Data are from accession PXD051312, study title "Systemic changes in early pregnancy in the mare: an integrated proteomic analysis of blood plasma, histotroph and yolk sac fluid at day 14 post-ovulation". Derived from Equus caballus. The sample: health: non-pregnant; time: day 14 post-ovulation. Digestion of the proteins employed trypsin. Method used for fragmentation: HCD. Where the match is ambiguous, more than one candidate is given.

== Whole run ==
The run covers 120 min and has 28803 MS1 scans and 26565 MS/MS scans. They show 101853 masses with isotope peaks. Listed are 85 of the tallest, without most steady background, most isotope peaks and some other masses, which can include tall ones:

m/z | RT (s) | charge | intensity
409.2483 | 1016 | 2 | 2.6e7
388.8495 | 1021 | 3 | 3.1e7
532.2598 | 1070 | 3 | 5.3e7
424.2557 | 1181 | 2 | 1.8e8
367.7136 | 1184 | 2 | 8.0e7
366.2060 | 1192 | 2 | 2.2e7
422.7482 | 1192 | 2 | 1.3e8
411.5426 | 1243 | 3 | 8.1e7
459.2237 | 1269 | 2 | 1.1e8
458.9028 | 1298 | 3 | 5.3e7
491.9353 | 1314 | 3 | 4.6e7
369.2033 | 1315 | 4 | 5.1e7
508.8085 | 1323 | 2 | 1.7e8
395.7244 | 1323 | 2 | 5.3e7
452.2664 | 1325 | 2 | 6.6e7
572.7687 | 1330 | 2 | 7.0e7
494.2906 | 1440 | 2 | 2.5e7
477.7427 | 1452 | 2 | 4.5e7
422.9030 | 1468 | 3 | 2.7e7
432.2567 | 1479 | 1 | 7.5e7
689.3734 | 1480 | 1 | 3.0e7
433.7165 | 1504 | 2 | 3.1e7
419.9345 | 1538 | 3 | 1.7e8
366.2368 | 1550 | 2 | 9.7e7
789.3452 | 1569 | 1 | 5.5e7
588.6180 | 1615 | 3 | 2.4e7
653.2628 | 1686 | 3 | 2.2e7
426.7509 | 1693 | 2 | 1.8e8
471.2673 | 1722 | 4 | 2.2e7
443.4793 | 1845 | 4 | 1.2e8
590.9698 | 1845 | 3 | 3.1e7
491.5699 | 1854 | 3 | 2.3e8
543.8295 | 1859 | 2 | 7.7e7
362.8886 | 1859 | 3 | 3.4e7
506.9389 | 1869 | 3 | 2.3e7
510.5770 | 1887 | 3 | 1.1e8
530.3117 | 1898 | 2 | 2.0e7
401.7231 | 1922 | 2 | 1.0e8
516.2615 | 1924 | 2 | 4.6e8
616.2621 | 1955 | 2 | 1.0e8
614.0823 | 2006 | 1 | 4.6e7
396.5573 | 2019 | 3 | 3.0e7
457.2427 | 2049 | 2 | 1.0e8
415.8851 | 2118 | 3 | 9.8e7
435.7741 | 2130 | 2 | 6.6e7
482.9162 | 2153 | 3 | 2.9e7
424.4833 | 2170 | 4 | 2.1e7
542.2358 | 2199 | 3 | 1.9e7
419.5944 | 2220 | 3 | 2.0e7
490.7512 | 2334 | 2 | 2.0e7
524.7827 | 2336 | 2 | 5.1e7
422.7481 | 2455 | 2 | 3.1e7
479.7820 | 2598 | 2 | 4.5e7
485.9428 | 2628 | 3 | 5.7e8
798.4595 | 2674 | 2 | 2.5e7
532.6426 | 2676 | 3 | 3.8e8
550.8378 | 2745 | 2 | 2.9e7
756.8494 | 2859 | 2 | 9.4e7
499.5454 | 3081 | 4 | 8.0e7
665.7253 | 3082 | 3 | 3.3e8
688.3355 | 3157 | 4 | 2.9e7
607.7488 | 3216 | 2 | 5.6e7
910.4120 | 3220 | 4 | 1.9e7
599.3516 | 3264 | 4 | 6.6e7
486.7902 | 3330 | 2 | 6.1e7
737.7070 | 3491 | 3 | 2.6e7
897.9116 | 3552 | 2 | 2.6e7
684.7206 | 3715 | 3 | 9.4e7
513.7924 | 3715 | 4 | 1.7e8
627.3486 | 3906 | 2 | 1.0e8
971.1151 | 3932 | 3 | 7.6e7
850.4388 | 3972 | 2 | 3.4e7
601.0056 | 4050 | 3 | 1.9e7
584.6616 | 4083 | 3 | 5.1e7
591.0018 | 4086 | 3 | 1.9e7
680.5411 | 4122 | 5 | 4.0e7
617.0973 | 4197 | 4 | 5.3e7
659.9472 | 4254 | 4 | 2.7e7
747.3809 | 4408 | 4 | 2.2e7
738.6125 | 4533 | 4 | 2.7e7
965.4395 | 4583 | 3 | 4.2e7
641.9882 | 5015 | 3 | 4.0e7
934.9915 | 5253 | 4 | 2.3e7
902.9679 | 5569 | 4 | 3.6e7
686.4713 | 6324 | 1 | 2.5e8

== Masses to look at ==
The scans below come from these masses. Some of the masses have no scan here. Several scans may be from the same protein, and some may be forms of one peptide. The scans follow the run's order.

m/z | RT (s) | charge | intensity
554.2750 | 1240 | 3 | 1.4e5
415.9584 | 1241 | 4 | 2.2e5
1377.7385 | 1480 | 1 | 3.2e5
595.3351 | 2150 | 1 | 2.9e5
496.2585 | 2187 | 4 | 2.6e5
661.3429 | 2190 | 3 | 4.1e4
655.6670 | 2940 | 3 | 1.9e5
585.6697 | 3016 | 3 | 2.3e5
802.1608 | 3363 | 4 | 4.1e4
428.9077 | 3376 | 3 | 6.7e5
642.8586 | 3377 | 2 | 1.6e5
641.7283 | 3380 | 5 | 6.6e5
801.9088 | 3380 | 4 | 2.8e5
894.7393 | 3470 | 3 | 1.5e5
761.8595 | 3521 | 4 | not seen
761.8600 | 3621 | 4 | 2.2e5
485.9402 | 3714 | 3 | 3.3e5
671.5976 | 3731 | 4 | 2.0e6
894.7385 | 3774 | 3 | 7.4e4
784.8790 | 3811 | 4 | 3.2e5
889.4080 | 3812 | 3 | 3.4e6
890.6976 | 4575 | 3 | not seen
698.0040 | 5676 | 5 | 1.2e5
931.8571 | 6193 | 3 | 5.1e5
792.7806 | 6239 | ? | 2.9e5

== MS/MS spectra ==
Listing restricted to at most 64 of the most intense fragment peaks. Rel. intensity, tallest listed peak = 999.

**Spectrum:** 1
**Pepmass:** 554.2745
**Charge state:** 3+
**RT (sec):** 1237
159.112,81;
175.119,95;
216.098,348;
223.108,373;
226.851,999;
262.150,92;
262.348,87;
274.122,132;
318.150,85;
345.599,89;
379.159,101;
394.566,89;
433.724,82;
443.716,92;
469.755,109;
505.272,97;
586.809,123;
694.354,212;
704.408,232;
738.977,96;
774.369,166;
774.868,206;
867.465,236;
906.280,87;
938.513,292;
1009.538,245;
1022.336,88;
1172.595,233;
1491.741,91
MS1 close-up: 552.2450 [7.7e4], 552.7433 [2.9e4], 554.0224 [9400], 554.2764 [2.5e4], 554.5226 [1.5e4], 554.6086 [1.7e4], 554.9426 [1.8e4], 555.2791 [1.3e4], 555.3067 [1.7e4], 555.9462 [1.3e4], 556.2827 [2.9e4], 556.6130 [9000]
Sequence: LC[+57.0215]SQYAAYGKEKSR - strong; IC[+57.0215]SQYAAYGKEKSR - very weak
The sequence fits with Ile and with Leu.
What each peak is for the leading candidate: 175.119 -> y1, 216.098 -> internal SQ, 262.150 -> y2, 274.122 -> b2, 379.159 -> internal SQY, 469.755 -> y8^2, 505.272 -> y9^2, 586.809 -> y10^2, 694.354 -> y12^2, 704.408 -> y6, 774.369 -> y13^2, 774.868 -> y13^2 13C, 867.465 -> y7, 938.513 -> y8, 1009.538 -> y9, 1172.595 -> y10

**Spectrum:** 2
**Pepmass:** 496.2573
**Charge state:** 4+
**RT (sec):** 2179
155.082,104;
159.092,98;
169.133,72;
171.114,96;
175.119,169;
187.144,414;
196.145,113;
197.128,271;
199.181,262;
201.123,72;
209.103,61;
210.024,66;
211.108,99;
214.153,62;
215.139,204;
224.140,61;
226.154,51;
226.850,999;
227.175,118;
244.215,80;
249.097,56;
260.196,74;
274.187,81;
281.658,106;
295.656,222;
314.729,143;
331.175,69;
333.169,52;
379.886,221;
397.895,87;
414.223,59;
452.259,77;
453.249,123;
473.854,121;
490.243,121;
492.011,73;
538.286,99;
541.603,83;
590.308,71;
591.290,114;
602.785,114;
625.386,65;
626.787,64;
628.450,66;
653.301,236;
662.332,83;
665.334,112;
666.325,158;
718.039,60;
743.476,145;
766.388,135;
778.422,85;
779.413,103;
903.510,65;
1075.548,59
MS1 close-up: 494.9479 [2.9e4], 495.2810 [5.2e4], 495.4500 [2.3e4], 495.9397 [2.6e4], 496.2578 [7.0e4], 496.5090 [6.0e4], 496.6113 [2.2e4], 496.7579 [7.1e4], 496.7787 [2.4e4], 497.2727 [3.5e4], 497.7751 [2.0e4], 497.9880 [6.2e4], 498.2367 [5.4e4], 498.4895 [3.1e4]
Sequence: QLTQHAVEGDC[+57.0215]DVRLLK - strong
What each peak is: 187.144 -> y3^2, 214.153 -> a2, 224.140 -> b2-18, 260.196 -> y2, 295.656 -> b5-18^2, 314.729 -> y5^2, 331.175 -> b6-18^2, 452.259 -> y7^2, 453.249 -> b4-18, 538.286 -> y9^2, 590.308 -> b5-18, 591.290 -> b5-17, 628.450 -> y5, 662.332 -> b6-17, 743.476 -> y6, 778.422 -> b7, 903.510 -> y7, 1075.548 -> y9

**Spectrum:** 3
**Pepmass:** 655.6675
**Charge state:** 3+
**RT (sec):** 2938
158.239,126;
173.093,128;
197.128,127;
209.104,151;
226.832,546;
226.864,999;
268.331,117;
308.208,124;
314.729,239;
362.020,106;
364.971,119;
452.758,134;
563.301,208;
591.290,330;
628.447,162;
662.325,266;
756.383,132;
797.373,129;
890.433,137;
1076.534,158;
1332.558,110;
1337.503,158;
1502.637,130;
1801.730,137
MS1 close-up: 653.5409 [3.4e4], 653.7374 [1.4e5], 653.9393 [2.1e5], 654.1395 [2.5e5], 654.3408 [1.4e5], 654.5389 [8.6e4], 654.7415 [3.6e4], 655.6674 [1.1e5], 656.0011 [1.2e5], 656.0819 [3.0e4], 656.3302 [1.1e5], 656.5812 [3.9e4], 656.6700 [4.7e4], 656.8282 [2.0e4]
Sequence: [-17.0265]-QLTQHAVEGDC[+57.0215]DVRLLK - strong
What each peak is: 197.128 -> a2, 314.729 -> y5^2, 591.290 -> b5, 628.447 -> y5, 662.325 -> b6, 756.383 -> y13^2, 890.433 -> b8

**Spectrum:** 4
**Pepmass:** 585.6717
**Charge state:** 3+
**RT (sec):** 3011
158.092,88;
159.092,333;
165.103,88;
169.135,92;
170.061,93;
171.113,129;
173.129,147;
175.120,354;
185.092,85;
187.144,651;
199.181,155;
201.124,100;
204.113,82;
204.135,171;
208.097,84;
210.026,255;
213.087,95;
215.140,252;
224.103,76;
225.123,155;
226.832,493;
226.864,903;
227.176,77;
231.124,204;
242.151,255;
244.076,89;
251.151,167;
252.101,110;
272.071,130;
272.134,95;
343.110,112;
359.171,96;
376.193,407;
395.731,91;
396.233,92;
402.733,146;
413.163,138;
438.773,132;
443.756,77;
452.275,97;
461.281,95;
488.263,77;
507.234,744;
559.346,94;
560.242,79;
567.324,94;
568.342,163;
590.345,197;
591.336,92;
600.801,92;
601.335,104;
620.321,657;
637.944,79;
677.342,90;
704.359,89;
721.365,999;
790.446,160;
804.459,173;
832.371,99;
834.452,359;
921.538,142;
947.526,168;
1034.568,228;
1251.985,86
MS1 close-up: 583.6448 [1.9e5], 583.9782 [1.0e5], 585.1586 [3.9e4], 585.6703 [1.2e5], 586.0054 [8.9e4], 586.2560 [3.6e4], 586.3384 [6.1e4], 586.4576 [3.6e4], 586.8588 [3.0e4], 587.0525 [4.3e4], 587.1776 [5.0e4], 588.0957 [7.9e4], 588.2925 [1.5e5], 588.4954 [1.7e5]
Sequence: LQTKHLSLLTIMSNR - very strong
What each peak is: 158.092 -> y1-17, 173.129 -> internal LS-28, 175.120 -> y1, 187.144 -> internal LT-28, 199.181 -> internal LL-28, 201.124 -> internal LS, 215.140 -> internal LT, 225.123 -> b2-17, 227.176 -> internal LL, 242.151 -> b2, 251.151 -> internal HL, 272.134 -> y2-17, 359.171 -> y3-17, 376.193 -> y3, 395.731 -> b7-18^2, 396.233 -> b7-18^2 13C, 452.275 -> b8-18^2, 461.281 -> b8^2, 507.234 -> y4, 559.346 -> b10-18^2, 568.342 -> b10^2, 590.345 -> b5-18, 591.336 -> b5-17, 620.321 -> y5, 721.365 -> y6, 790.446 -> b7-18, 834.452 -> y7, 921.538 -> b8, 947.526 -> y8, 1034.568 -> y9

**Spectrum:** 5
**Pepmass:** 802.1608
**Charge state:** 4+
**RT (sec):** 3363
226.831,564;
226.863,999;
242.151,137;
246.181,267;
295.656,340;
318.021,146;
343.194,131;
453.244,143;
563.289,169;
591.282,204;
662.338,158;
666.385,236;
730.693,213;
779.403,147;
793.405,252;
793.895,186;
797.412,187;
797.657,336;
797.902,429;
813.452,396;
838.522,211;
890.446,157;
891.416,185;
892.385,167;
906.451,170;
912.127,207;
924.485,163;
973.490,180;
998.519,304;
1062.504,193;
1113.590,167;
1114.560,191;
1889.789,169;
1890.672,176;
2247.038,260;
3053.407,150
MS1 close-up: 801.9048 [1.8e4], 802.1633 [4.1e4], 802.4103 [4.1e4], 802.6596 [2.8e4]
Sequence: QLTQHAVEGDC[+57.0215]DVRLLKQN[+0.9840]GQFSVSFVK via the M+1 peak - weak; QLTQ[+0.9840]HAVEGDC[+57.0215]DVRLLKQNGQFSVSFVK via the M+1 peak - very weak; QLTQHAVEGDC[+57.0215]DVRLLKQNGQFSVSFVK via the M+2 peak - very weak; Q[+0.9840]LTQHAVEGDC[+57.0215]DVRLLKQNGQFSVSFVK via the M+1 peak - very weak
A deamidated peptide is hard to tell from a heavier isotope of the unmodified one.
What each peak is for the leading candidate: 242.151 -> b2, 246.181 -> y2, 295.656 -> b5-18^2, 343.194 -> b3, 453.244 -> b4-18, 591.282 -> b5-17, 662.338 -> b6-17, 666.385 -> y6, 797.412 -> precursor-18^4, 797.657 -> precursor-17^4, 797.902 -> precursor-17^4 13C, 813.452 -> y7, 890.446 -> b8-17, 912.127 -> y24^3, 924.485 -> y8-17, 973.490 -> b17-18^2, 998.519 -> y9

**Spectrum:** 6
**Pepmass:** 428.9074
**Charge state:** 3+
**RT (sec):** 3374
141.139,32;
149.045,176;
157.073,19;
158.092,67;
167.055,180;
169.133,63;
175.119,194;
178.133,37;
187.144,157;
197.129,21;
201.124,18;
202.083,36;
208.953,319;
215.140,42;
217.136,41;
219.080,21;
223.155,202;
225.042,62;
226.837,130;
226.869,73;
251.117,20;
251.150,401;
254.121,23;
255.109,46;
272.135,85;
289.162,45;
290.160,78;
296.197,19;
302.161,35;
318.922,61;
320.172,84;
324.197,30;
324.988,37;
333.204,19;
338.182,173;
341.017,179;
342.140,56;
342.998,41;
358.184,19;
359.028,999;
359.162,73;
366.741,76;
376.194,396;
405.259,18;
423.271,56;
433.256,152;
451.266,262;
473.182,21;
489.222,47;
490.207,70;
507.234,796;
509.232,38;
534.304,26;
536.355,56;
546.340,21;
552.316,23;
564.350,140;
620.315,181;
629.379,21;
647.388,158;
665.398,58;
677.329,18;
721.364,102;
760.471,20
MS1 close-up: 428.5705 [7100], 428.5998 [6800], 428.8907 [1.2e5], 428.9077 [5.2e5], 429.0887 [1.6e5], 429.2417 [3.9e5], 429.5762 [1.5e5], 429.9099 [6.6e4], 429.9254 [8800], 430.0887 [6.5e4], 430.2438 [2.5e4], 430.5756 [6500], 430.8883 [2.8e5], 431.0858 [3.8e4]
Compared with scan 4, the neutral mass is about 470.29 Da lighter. Shared peaks include scan 4's y1, y3, y4, y5 and y6. Shifted by that mass, divided by the ion's charge: that scan's b10^2 to 333.204 (b6^2 here).
Sequence: HLSLLTIMSNR - very strong
What each peak is: 158.092 -> y1-17, 175.119 -> y1, 187.144 -> internal LT-28, 197.129 -> internal LT-18, 201.124 -> internal LS, 202.083 -> internal SN, 215.140 -> internal LT, 219.080 -> internal MS, 223.155 -> a2, 251.150 -> b2, 254.121 -> y4^2, 272.135 -> y2-17, 289.162 -> y2, 320.172 -> b3-18, 324.197 -> b6-18^2, 333.204 -> b6^2, 338.182 -> b3, 358.184 -> y3-18, 376.194 -> y3, 423.271 -> a4, 433.256 -> b4-18, 451.266 -> b4, 489.222 -> y4-18, 490.207 -> y4-17, 507.234 -> y4, 536.355 -> a5, 546.340 -> b5-18, 564.350 -> b5, 620.315 -> y5, 647.388 -> b6-18, 665.398 -> b6, 721.364 -> y6, 760.471 -> b7-18

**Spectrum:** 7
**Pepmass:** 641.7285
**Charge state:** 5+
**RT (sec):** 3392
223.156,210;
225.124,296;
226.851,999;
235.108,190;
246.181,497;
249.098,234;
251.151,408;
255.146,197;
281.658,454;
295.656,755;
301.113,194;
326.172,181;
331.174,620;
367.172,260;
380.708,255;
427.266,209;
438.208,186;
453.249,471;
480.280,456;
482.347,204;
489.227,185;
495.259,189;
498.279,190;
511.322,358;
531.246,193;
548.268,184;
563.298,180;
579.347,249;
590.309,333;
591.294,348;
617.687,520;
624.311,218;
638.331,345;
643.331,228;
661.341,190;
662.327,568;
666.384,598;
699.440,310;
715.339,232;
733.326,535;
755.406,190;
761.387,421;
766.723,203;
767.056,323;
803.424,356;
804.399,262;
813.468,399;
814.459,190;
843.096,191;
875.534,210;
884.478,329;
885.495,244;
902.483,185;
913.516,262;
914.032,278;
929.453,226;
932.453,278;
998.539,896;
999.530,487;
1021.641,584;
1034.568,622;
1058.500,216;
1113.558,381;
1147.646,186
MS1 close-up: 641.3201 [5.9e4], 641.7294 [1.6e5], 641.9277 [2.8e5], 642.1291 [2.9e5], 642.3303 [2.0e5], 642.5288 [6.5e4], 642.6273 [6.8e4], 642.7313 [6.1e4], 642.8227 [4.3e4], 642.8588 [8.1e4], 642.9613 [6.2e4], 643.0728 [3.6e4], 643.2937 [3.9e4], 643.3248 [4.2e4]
Sequence: QLTQHAVEGDC[+57.0215]DVRLLKQN[+0.9840]GQFSVSFVK - strong
What each peak is: 225.124 -> b2-17, 235.108 -> internal FS, 246.181 -> y2, 295.656 -> b5-18^2, 301.113 -> internal QN[+0.9840]G, 326.172 -> b3-17, 331.174 -> b6-18^2, 367.172 -> internal TQH, 380.708 -> b7-18^2, 438.208 -> internal TQHA, 453.249 -> b4-18, 480.280 -> y4, 482.347 -> internal VRLL, 531.246 -> b10-18^2, 579.347 -> y5, 590.309 -> b5-18, 591.294 -> b5-17, 617.687 -> y16^3, 638.331 -> precursor-17^5, 661.341 -> b6-18, 662.327 -> b6-17, 666.384 -> y6, 761.387 -> b7-17, 766.723 -> y20^3, 767.056 -> y20^3 13C, 998.539 -> y9, 1113.558 -> y10

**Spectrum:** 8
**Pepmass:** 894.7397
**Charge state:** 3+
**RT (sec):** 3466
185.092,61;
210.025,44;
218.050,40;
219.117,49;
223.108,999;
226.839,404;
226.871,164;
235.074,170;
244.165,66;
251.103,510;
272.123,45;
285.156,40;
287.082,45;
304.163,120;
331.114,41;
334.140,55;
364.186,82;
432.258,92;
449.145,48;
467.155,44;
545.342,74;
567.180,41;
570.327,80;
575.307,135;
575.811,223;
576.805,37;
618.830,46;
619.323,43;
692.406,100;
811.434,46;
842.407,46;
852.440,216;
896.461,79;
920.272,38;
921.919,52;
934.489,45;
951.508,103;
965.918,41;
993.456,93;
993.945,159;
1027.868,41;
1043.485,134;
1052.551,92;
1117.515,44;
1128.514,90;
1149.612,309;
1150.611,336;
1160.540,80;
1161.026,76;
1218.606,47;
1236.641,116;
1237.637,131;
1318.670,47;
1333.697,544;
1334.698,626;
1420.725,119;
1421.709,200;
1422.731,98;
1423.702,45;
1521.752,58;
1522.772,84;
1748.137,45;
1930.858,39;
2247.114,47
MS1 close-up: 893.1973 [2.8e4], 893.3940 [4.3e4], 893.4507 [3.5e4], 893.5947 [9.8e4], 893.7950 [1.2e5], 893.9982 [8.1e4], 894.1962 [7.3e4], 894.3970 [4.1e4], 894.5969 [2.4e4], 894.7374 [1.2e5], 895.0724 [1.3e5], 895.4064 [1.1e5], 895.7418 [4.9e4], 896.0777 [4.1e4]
Sequence: SYLSM[+15.9949]VGSC[+57.0215]C[+57.0215]TSPSPTVC[+57.0215]FLKER - very strong
What each peak is: 185.092 -> internal SP, 223.108 -> a2, 235.074 -> internal SM[+15.9949], 251.103 -> b2, 272.123 -> internal SPS, 304.163 -> y2, 334.140 -> internal SM[+15.9949]V, 364.186 -> b3, 432.258 -> y3, 545.342 -> y4, 575.307 -> y9^2, 618.830 -> y10^2, 692.406 -> y5, 852.440 -> y6, 934.489 -> y7-17, 951.508 -> y7, 993.456 -> y17^2, 1052.551 -> y8, 1149.612 -> y9, 1150.611 -> y9 13C, 1236.641 -> y10, 1237.637 -> y10 13C, 1333.697 -> y11, 1334.698 -> y11 13C, 1420.725 -> y12, 1521.752 -> y13

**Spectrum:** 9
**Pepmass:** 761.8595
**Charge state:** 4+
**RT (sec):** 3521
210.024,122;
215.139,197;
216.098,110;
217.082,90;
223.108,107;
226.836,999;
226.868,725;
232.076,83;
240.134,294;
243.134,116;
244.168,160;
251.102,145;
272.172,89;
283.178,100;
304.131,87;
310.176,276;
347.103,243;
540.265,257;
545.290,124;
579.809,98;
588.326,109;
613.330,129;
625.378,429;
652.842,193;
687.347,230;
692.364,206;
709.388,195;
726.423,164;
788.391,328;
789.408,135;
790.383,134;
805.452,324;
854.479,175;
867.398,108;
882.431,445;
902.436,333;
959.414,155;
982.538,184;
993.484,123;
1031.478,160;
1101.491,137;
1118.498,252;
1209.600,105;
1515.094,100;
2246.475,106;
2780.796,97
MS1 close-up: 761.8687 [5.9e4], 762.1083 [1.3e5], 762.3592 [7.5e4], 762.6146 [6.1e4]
Sequence: KELSSFIGKGQELC[+57.0215]ADYSENTFTEYK - very strong
What each peak is: 215.139 -> internal EL-28, 216.098 -> internal NT, 217.082 -> internal SE, 223.108 -> internal YS-28, 232.076 -> internal C[+57.0215]A, 240.134 -> b2-18, 243.134 -> internal EL, 251.102 -> internal YS, 310.176 -> y2, 347.103 -> internal C[+57.0215]AD, 540.265 -> y4, 545.290 -> b5, 579.809 -> b11-17^2, 588.326 -> b11^2, 652.842 -> b12^2, 687.347 -> y5, 692.364 -> b6, 709.388 -> b13^2, 788.391 -> y6, 789.408 -> b14^2, 805.452 -> b7, 882.431 -> b16^2, 902.436 -> y7, 1031.478 -> y8, 1101.491 -> y9-17, 1118.498 -> y9

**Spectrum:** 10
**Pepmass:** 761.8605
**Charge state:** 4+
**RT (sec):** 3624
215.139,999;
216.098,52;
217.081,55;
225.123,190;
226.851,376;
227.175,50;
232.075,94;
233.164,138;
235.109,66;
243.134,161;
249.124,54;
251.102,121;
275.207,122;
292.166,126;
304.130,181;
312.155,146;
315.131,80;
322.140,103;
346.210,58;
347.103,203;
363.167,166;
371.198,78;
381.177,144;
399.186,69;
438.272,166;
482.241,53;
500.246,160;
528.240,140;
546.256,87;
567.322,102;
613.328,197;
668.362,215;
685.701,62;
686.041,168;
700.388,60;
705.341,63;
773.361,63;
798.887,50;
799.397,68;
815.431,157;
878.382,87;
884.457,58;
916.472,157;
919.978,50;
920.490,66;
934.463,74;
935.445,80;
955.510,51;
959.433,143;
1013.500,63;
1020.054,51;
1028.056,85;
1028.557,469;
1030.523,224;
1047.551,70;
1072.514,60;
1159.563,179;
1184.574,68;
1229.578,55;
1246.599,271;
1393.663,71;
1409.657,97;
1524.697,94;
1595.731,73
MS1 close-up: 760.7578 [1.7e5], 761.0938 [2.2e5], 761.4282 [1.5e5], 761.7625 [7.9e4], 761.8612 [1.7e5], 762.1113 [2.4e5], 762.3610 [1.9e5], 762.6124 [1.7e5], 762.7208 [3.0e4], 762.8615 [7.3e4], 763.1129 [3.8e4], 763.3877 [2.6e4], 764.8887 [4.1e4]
Sequence: ELSSFIGKGQELC[+57.0215]ADYSENTFTEYKK - very strong
What each peak is: 215.139 -> a2, 216.098 -> internal NT, 217.081 -> internal SE, 225.123 -> b2-18, 232.075 -> internal C[+57.0215]A, 235.109 -> internal SF, 243.134 -> b2, 249.124 -> internal TF, 251.102 -> internal YS, 275.207 -> y2, 292.166 -> internal YK, 304.130 -> internal SSF-18, 312.155 -> b3-18, 315.131 -> internal GQE, 322.140 -> internal SSF, 347.103 -> internal C[+57.0215]AD, 363.167 -> internal NTF, 399.186 -> b4-18, 438.272 -> y3, 546.256 -> b5-18, 567.322 -> y4, 668.362 -> y5, 705.341 -> y11^2, 815.431 -> y6, 878.382 -> y14^2, 916.472 -> y7, 1013.500 -> y8-17, 1030.523 -> y8, 1047.551 -> b10, 1159.563 -> y9, 1229.578 -> y10-17, 1246.599 -> y10, 1409.657 -> y11, 1524.697 -> y12, 1595.731 -> y13

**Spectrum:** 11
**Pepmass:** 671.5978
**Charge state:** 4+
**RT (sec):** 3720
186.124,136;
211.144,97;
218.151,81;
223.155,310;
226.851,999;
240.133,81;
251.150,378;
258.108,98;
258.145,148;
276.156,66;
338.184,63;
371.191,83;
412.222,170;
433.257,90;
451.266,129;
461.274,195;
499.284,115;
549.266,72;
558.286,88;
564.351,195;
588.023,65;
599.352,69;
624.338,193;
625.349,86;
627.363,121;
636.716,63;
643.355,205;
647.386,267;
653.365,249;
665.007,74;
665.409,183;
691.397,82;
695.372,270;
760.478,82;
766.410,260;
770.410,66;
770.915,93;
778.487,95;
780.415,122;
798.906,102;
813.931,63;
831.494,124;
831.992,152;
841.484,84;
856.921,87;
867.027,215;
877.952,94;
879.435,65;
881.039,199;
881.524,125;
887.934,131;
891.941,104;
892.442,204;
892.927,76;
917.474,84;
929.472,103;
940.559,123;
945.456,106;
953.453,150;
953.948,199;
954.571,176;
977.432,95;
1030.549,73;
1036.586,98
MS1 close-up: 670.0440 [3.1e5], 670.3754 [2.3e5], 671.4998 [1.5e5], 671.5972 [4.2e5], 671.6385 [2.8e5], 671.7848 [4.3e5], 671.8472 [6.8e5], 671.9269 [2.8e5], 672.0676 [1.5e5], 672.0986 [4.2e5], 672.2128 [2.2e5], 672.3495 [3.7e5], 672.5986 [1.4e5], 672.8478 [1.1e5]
Against scan 6, this peptide measures about 1398.66 Da heavier. The peaks in common include scan 6's b2, b3, b4, b5 and b6. Shifted by that mass, divided by the ion's charge: that scan's y4^2 to 953.453 (y16^2 here).
Sequence: HLSLLTIMSNRLC[+57.0215]SQYAAYGKEK - very strong
What each peak is: 223.155 -> a2, 251.150 -> b2, 258.145 -> y2-18, 276.156 -> y2, 338.184 -> b3, 433.257 -> b4-18, 451.266 -> b4, 461.274 -> y4, 564.351 -> b5, 624.338 -> y5, 625.349 -> b11-17^2, 647.386 -> b6-18, 665.409 -> b6, 695.372 -> y6, 760.478 -> b7-18, 766.410 -> y7, 770.410 -> b13^2, 770.915 -> b13^2 13C, 778.487 -> b7, 813.931 -> b14^2, 877.952 -> b15^2, 887.934 -> y15^2, 929.472 -> y8, 953.453 -> y16^2, 953.948 -> y16^2 13C

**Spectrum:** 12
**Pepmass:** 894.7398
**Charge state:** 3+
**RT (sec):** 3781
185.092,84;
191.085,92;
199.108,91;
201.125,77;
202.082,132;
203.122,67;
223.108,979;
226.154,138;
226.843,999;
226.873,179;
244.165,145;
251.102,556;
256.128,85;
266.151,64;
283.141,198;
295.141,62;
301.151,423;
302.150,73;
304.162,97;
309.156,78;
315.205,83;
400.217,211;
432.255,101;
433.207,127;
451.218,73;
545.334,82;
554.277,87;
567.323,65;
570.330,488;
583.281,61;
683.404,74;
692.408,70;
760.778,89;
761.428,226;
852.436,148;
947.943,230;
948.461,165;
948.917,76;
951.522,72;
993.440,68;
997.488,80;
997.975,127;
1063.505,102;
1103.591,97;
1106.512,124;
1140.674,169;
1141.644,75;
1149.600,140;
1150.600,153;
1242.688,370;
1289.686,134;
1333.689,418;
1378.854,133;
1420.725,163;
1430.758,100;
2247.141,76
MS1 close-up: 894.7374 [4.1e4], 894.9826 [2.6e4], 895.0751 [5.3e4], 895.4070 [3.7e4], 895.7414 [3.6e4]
The same precursor as scan 8, but 5 min later. Shared peaks include that scan's y3, y4, y5, y6, y9, y11, y12 and y17^2.
Sequence: SYLSM[+15.9949]VGSC[+57.0215]C[+57.0215]TSPSPTVC[+57.0215]FLKER - very strong
What each peak is: 223.108 -> a2, 251.102 -> b2, 304.162 -> y2, 432.255 -> y3, 433.207 -> b4-18, 451.218 -> b4, 545.334 -> y4, 692.408 -> y5, 852.436 -> y6, 993.440 -> y17^2, 1149.600 -> y9, 1150.600 -> y9 13C, 1333.689 -> y11, 1420.725 -> y12

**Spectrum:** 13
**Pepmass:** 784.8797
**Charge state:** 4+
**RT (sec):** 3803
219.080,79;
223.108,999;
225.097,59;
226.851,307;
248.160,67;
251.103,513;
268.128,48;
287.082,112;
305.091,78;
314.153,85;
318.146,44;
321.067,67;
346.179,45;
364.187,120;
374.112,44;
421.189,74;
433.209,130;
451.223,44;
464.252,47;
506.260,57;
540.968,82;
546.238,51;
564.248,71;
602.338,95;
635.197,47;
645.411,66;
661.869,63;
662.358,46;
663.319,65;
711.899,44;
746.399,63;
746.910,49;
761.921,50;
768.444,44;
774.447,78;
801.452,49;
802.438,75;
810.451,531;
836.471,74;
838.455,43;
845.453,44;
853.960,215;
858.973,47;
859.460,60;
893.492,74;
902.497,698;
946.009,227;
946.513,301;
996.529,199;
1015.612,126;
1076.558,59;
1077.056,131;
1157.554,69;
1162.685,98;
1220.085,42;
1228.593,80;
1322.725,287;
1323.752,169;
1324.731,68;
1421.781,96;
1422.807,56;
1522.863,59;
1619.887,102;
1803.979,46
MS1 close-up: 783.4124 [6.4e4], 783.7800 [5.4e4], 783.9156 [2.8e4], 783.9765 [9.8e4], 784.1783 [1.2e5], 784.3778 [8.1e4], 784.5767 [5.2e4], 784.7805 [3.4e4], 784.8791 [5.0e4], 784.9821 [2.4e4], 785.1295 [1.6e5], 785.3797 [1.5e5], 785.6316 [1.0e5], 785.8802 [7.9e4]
Sequence: SYLSMVGSC[+57.0215]C[+57.0215]TSPSPTVC[+57.0215]FLKERLQTK - very strong
What each peak is: 219.080 -> internal SM, 223.108 -> a2, 248.160 -> y2, 251.103 -> b2, 287.082 -> internal GSC[+57.0215]-18, 305.091 -> internal GSC[+57.0215], 318.146 -> internal SMV, 321.067 -> internal C[+57.0215]C[+57.0215], 346.179 -> b3-18, 364.187 -> b3, 421.189 -> internal C[+57.0215]FL, 433.209 -> b4-18, 451.223 -> b4, 564.248 -> b5-18, 645.411 -> y5, 661.869 -> y10^2, 663.319 -> b6-18, 761.921 -> y12^2, 774.447 -> y6, 801.452 -> y13-18^2, 810.451 -> y13^2, 845.453 -> y14-17^2, 853.960 -> y14^2, 893.492 -> y15-18^2, 902.497 -> y15^2, 946.009 -> y16^2, 946.513 -> y16^2 13C, 996.529 -> y17^2, 1015.612 -> y8, 1076.558 -> y18^2, 1077.056 -> y18^2 13C, 1162.685 -> y9, 1220.085 -> y21-17^2, 1228.593 -> y21^2, 1322.725 -> y10, 1421.781 -> y11, 1522.863 -> y12, 1619.887 -> y13, 1803.979 -> y15

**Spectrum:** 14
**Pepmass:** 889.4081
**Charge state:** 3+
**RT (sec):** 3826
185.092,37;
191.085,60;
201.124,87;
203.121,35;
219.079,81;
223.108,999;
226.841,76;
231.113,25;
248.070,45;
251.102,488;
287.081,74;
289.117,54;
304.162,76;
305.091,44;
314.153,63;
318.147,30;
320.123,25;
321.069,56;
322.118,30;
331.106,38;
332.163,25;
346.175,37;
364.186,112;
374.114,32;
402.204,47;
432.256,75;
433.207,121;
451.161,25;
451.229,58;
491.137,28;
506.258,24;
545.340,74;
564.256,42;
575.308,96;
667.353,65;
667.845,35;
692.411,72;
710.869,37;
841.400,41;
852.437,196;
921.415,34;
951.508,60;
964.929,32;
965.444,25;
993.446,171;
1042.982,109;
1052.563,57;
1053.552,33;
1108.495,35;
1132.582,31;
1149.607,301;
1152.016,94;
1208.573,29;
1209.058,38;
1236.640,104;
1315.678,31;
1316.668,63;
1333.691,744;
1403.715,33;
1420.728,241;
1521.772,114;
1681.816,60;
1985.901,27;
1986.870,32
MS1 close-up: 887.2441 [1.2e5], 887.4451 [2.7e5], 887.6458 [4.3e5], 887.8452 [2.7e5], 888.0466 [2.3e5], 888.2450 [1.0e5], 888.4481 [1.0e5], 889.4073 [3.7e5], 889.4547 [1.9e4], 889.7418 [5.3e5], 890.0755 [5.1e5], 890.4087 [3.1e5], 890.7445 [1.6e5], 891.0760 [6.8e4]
Against scan 8, this peptide measures about 15.99 Da lighter. Recurring here: that scan's y8, y9, y9^2, y10, y11, y12, y13 and y17^2.
Sequence: SYLSMVGSC[+57.0215]C[+57.0215]TSPSPTVC[+57.0215]FLKER - very strong
What each peak is: 185.092 -> internal SP, 191.085 -> internal SM-28, 201.124 -> internal LS, 219.079 -> internal SM, 223.108 -> a2, 248.070 -> internal SC[+57.0215], 251.102 -> b2, 287.081 -> internal GSC[+57.0215]-18, 304.162 -> y2, 305.091 -> internal GSC[+57.0215], 314.153 -> internal LSM-18, 318.147 -> internal SMV, 321.069 -> internal C[+57.0215]C[+57.0215], 332.163 -> internal LSM, 346.175 -> b3-18, 364.186 -> b3, 432.256 -> y3, 433.207 -> b4-18, 545.340 -> y4, 575.308 -> y9^2, 667.353 -> y11^2, 692.411 -> y5, 710.869 -> y12^2, 841.400 -> y14^2, 852.437 -> y6, 921.415 -> y15^2, 951.508 -> y7, 964.929 -> y16^2, 993.446 -> y17^2, 1042.982 -> y18^2, 1052.563 -> y8, 1108.495 -> y19^2, 1132.582 -> y9-17, 1149.607 -> y9, 1152.016 -> y20^2, 1236.640 -> y10, 1315.678 -> y11-18, 1316.668 -> y11-17, 1333.691 -> y11, 1420.728 -> y12, 1521.772 -> y13, 1681.816 -> y14, 1985.901 -> y17

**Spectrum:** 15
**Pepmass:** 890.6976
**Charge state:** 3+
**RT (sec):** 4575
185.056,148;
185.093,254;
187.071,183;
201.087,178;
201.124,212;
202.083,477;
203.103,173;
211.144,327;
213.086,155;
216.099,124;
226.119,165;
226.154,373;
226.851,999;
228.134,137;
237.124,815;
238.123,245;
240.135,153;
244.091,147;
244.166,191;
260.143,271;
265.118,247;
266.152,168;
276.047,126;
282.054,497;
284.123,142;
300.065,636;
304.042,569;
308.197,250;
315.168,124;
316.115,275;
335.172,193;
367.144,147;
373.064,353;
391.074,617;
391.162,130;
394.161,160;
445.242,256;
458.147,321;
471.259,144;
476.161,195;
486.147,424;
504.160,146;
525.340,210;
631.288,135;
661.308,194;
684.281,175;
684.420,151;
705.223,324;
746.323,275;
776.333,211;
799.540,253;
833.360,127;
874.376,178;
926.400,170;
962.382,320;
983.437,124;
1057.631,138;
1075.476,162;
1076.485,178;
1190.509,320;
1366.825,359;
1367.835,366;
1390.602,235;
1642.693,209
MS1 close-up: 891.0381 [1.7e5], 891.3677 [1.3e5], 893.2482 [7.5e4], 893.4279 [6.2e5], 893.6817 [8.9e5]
Sequence: C[+39.9949]C[+57.0215]SINSPPLYC[+57.0215]DSEIDAEMKNSP - weak
What each peak is: 185.093 -> y2-18, 203.103 -> y2, 276.047 -> a2, 304.042 -> b2, 308.197 -> internal PPL, 315.168 -> internal SIN, 316.115 -> internal DAE, 373.064 -> b3-18, 391.074 -> b3, 445.242 -> y4, 471.259 -> internal PPLY, 476.161 -> a4, 486.147 -> b4-18, 504.160 -> b4, 631.288 -> internal PPLYC[+57.0215], 746.323 -> internal PPLYC[+57.0215]D, 926.400 -> y16-17^2, 983.437 -> y17^2

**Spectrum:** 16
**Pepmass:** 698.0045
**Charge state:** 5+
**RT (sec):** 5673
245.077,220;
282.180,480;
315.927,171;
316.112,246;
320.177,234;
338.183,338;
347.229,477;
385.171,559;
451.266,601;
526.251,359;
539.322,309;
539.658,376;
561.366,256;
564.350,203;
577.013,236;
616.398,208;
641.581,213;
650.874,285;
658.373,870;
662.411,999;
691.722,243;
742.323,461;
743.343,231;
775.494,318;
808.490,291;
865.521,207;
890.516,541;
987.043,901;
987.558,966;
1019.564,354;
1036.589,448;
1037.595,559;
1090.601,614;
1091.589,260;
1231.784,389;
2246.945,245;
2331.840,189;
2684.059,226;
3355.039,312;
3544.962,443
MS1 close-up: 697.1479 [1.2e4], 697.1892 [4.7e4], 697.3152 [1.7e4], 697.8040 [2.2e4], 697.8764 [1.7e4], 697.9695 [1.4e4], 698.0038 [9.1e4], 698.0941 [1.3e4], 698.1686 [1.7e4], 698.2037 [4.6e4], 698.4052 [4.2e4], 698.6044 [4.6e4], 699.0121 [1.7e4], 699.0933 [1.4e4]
Sequence: LSHLIKLAQKVPTADLEDVLPLAEDITTILSK via the M+1 peak - very strong
What each peak is: 245.077 -> internal ED, 282.180 -> internal PLA, 316.112 -> internal AED, 320.177 -> b3-18, 338.183 -> b3, 347.229 -> y3, 385.171 -> internal PTAD, 451.266 -> b4, 526.251 -> internal PLAED, 539.322 -> b15^3, 539.658 -> b15^3 13C, 561.366 -> y5, 564.350 -> b5, 577.013 -> b16^3, 616.398 -> b11^2, 650.874 -> y12^2, 658.373 -> b18^3, 662.411 -> y6, 775.494 -> y7, 808.490 -> b15^2, 890.516 -> y8, 987.043 -> b18^2, 1019.564 -> y9, 1036.589 -> b19^2, 1090.601 -> y10, 1231.784 -> b11

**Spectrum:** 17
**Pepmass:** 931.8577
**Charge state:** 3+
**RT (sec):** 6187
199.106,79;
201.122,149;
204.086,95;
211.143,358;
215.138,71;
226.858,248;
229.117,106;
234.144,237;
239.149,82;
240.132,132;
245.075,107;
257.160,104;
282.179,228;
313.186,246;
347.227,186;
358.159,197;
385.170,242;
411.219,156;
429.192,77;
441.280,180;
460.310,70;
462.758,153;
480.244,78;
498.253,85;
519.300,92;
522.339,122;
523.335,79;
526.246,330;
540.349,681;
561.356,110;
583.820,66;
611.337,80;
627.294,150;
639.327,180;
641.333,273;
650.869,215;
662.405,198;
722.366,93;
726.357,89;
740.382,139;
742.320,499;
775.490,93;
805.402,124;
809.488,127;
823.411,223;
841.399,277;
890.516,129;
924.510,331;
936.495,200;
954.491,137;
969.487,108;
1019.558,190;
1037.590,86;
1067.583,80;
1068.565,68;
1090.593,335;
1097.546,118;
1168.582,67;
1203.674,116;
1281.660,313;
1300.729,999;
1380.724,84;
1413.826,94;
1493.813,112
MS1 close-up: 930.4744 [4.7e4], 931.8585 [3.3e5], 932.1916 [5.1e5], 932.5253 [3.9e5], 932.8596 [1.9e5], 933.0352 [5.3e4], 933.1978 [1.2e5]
Sequence: LAQKVPTADLEDVLPLAEDITTILSK - very strong
What each peak is: 199.106 -> internal PT, 201.122 -> internal LS, 211.143 -> internal LP, 215.138 -> internal IT, 229.117 -> internal DL, 234.144 -> y2, 245.075 -> internal ED, 257.160 -> internal QK, 282.179 -> internal PLA, 313.186 -> b3, 347.227 -> y3, 358.159 -> internal DLE, 385.170 -> internal PTAD, 411.219 -> internal PLAE, 441.280 -> b4, 460.310 -> y4, 462.758 -> b9^2, 498.253 -> internal PTADL, 519.300 -> b10^2, 522.339 -> b5-18, 526.246 -> internal PLAED, 540.349 -> b5, 561.356 -> y5, 583.820 -> b11^2, 627.294 -> internal PTADLE, 639.327 -> internal PLAEDI, 641.333 -> b12^2, 650.869 -> y12^2, 662.405 -> y6, 775.490 -> y7, 809.488 -> b8, 890.516 -> y8, 924.510 -> b9, 1019.558 -> y9, 1037.590 -> b10, 1090.593 -> y10, 1203.674 -> y11, 1281.660 -> b12, 1300.729 -> y12, 1380.724 -> b13, 1493.813 -> b14

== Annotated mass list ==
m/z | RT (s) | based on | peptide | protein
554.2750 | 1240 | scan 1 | LC[+57.0215]SQYAAYGKEKSR | Vitamin D-binding protein (F6T0P6)
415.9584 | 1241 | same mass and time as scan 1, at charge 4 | LC[+57.0215]SQYAAYGKEKSR | Vitamin D-binding protein (F6T0P6)
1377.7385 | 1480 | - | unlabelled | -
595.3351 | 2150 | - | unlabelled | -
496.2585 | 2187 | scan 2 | QLTQHAVEGDC[+57.0215]DVRLLK | AHSG
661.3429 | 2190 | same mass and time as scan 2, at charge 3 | QLTQHAVEGDC[+57.0215]DVRLLK | AHSG
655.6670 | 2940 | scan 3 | [-17.0265]-QLTQHAVEGDC[+57.0215]DVRLLK | AHSG
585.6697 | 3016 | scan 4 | LQTKHLSLLTIMSNR | Vitamin D-binding protein (F6T0P6)
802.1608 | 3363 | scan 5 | QLTQHAVEGDC[+57.0215]DVRLLKQN[+0.9840]GQFSVSFVK via the M+1 peak (uncertain) | AHSG
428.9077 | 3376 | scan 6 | HLSLLTIMSNR | Vitamin D-binding protein (F6T0P6)
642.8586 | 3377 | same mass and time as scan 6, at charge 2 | HLSLLTIMSNR | Vitamin D-binding protein (F6T0P6)
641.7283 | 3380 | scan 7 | QLTQHAVEGDC[+57.0215]DVRLLKQN[+0.9840]GQFSVSFVK | AHSG
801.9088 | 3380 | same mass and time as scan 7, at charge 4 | QLTQHAVEGDC[+57.0215]DVRLLKQN[+0.9840]GQFSVSFVK | AHSG
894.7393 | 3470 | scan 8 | SYLSM[+15.9949]VGSC[+57.0215]C[+57.0215]TSPSPTVC[+57.0215]FLKER | Vitamin D-binding protein (F6T0P6)
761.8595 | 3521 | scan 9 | KELSSFIGKGQELC[+57.0215]ADYSENTFTEYK | Vitamin D-binding protein (F6T0P6)
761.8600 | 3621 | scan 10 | ELSSFIGKGQELC[+57.0215]ADYSENTFTEYKK | Vitamin D-binding protein (F6T0P6)
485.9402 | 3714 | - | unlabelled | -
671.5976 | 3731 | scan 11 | HLSLLTIMSNRLC[+57.0215]SQYAAYGKEK | Vitamin D-binding protein (F6T0P6)
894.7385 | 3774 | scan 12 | SYLSM[+15.9949]VGSC[+57.0215]C[+57.0215]TSPSPTVC[+57.0215]FLKER | Vitamin D-binding protein (F6T0P6)
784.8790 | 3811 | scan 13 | SYLSMVGSC[+57.0215]C[+57.0215]TSPSPTVC[+57.0215]FLKERLQTK | Vitamin D-binding protein (F6T0P6)
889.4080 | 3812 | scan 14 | SYLSMVGSC[+57.0215]C[+57.0215]TSPSPTVC[+57.0215]FLKER | Vitamin D-binding protein (F6T0P6)
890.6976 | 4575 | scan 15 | C[+39.9949]C[+57.0215]SINSPPLYC[+57.0215]DSEIDAEMKNSP (only a guess) | Vitamin D-binding protein (F6T0P6), if the peptide is right
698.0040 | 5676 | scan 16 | LSHLIKLAQKVPTADLEDVLPLAEDITTILSK via the M+1 peak | Vitamin D-binding protein (F6T0P6)
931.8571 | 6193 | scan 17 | LAQKVPTADLEDVLPLAEDITTILSK | Vitamin D-binding protein (F6T0P6)
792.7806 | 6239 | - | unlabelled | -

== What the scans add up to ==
- Scans 1, 4, 6, 8, 9, 10, 11, 12, 13, 14, 16 and 17: 10 peptides of Vitamin D-binding protein (GC, F6T0P6). These scans cover residues 195-278 and 408-434 of its 488 residues. Scan 15 may belong here too.
- Scans 2, 3, 5 and 7: 2 peptides of Alpha-2-HS-glycoprotein (AHSG, A0A5F5Q0V8). These scans cover residues 103-130 of its 363 residues.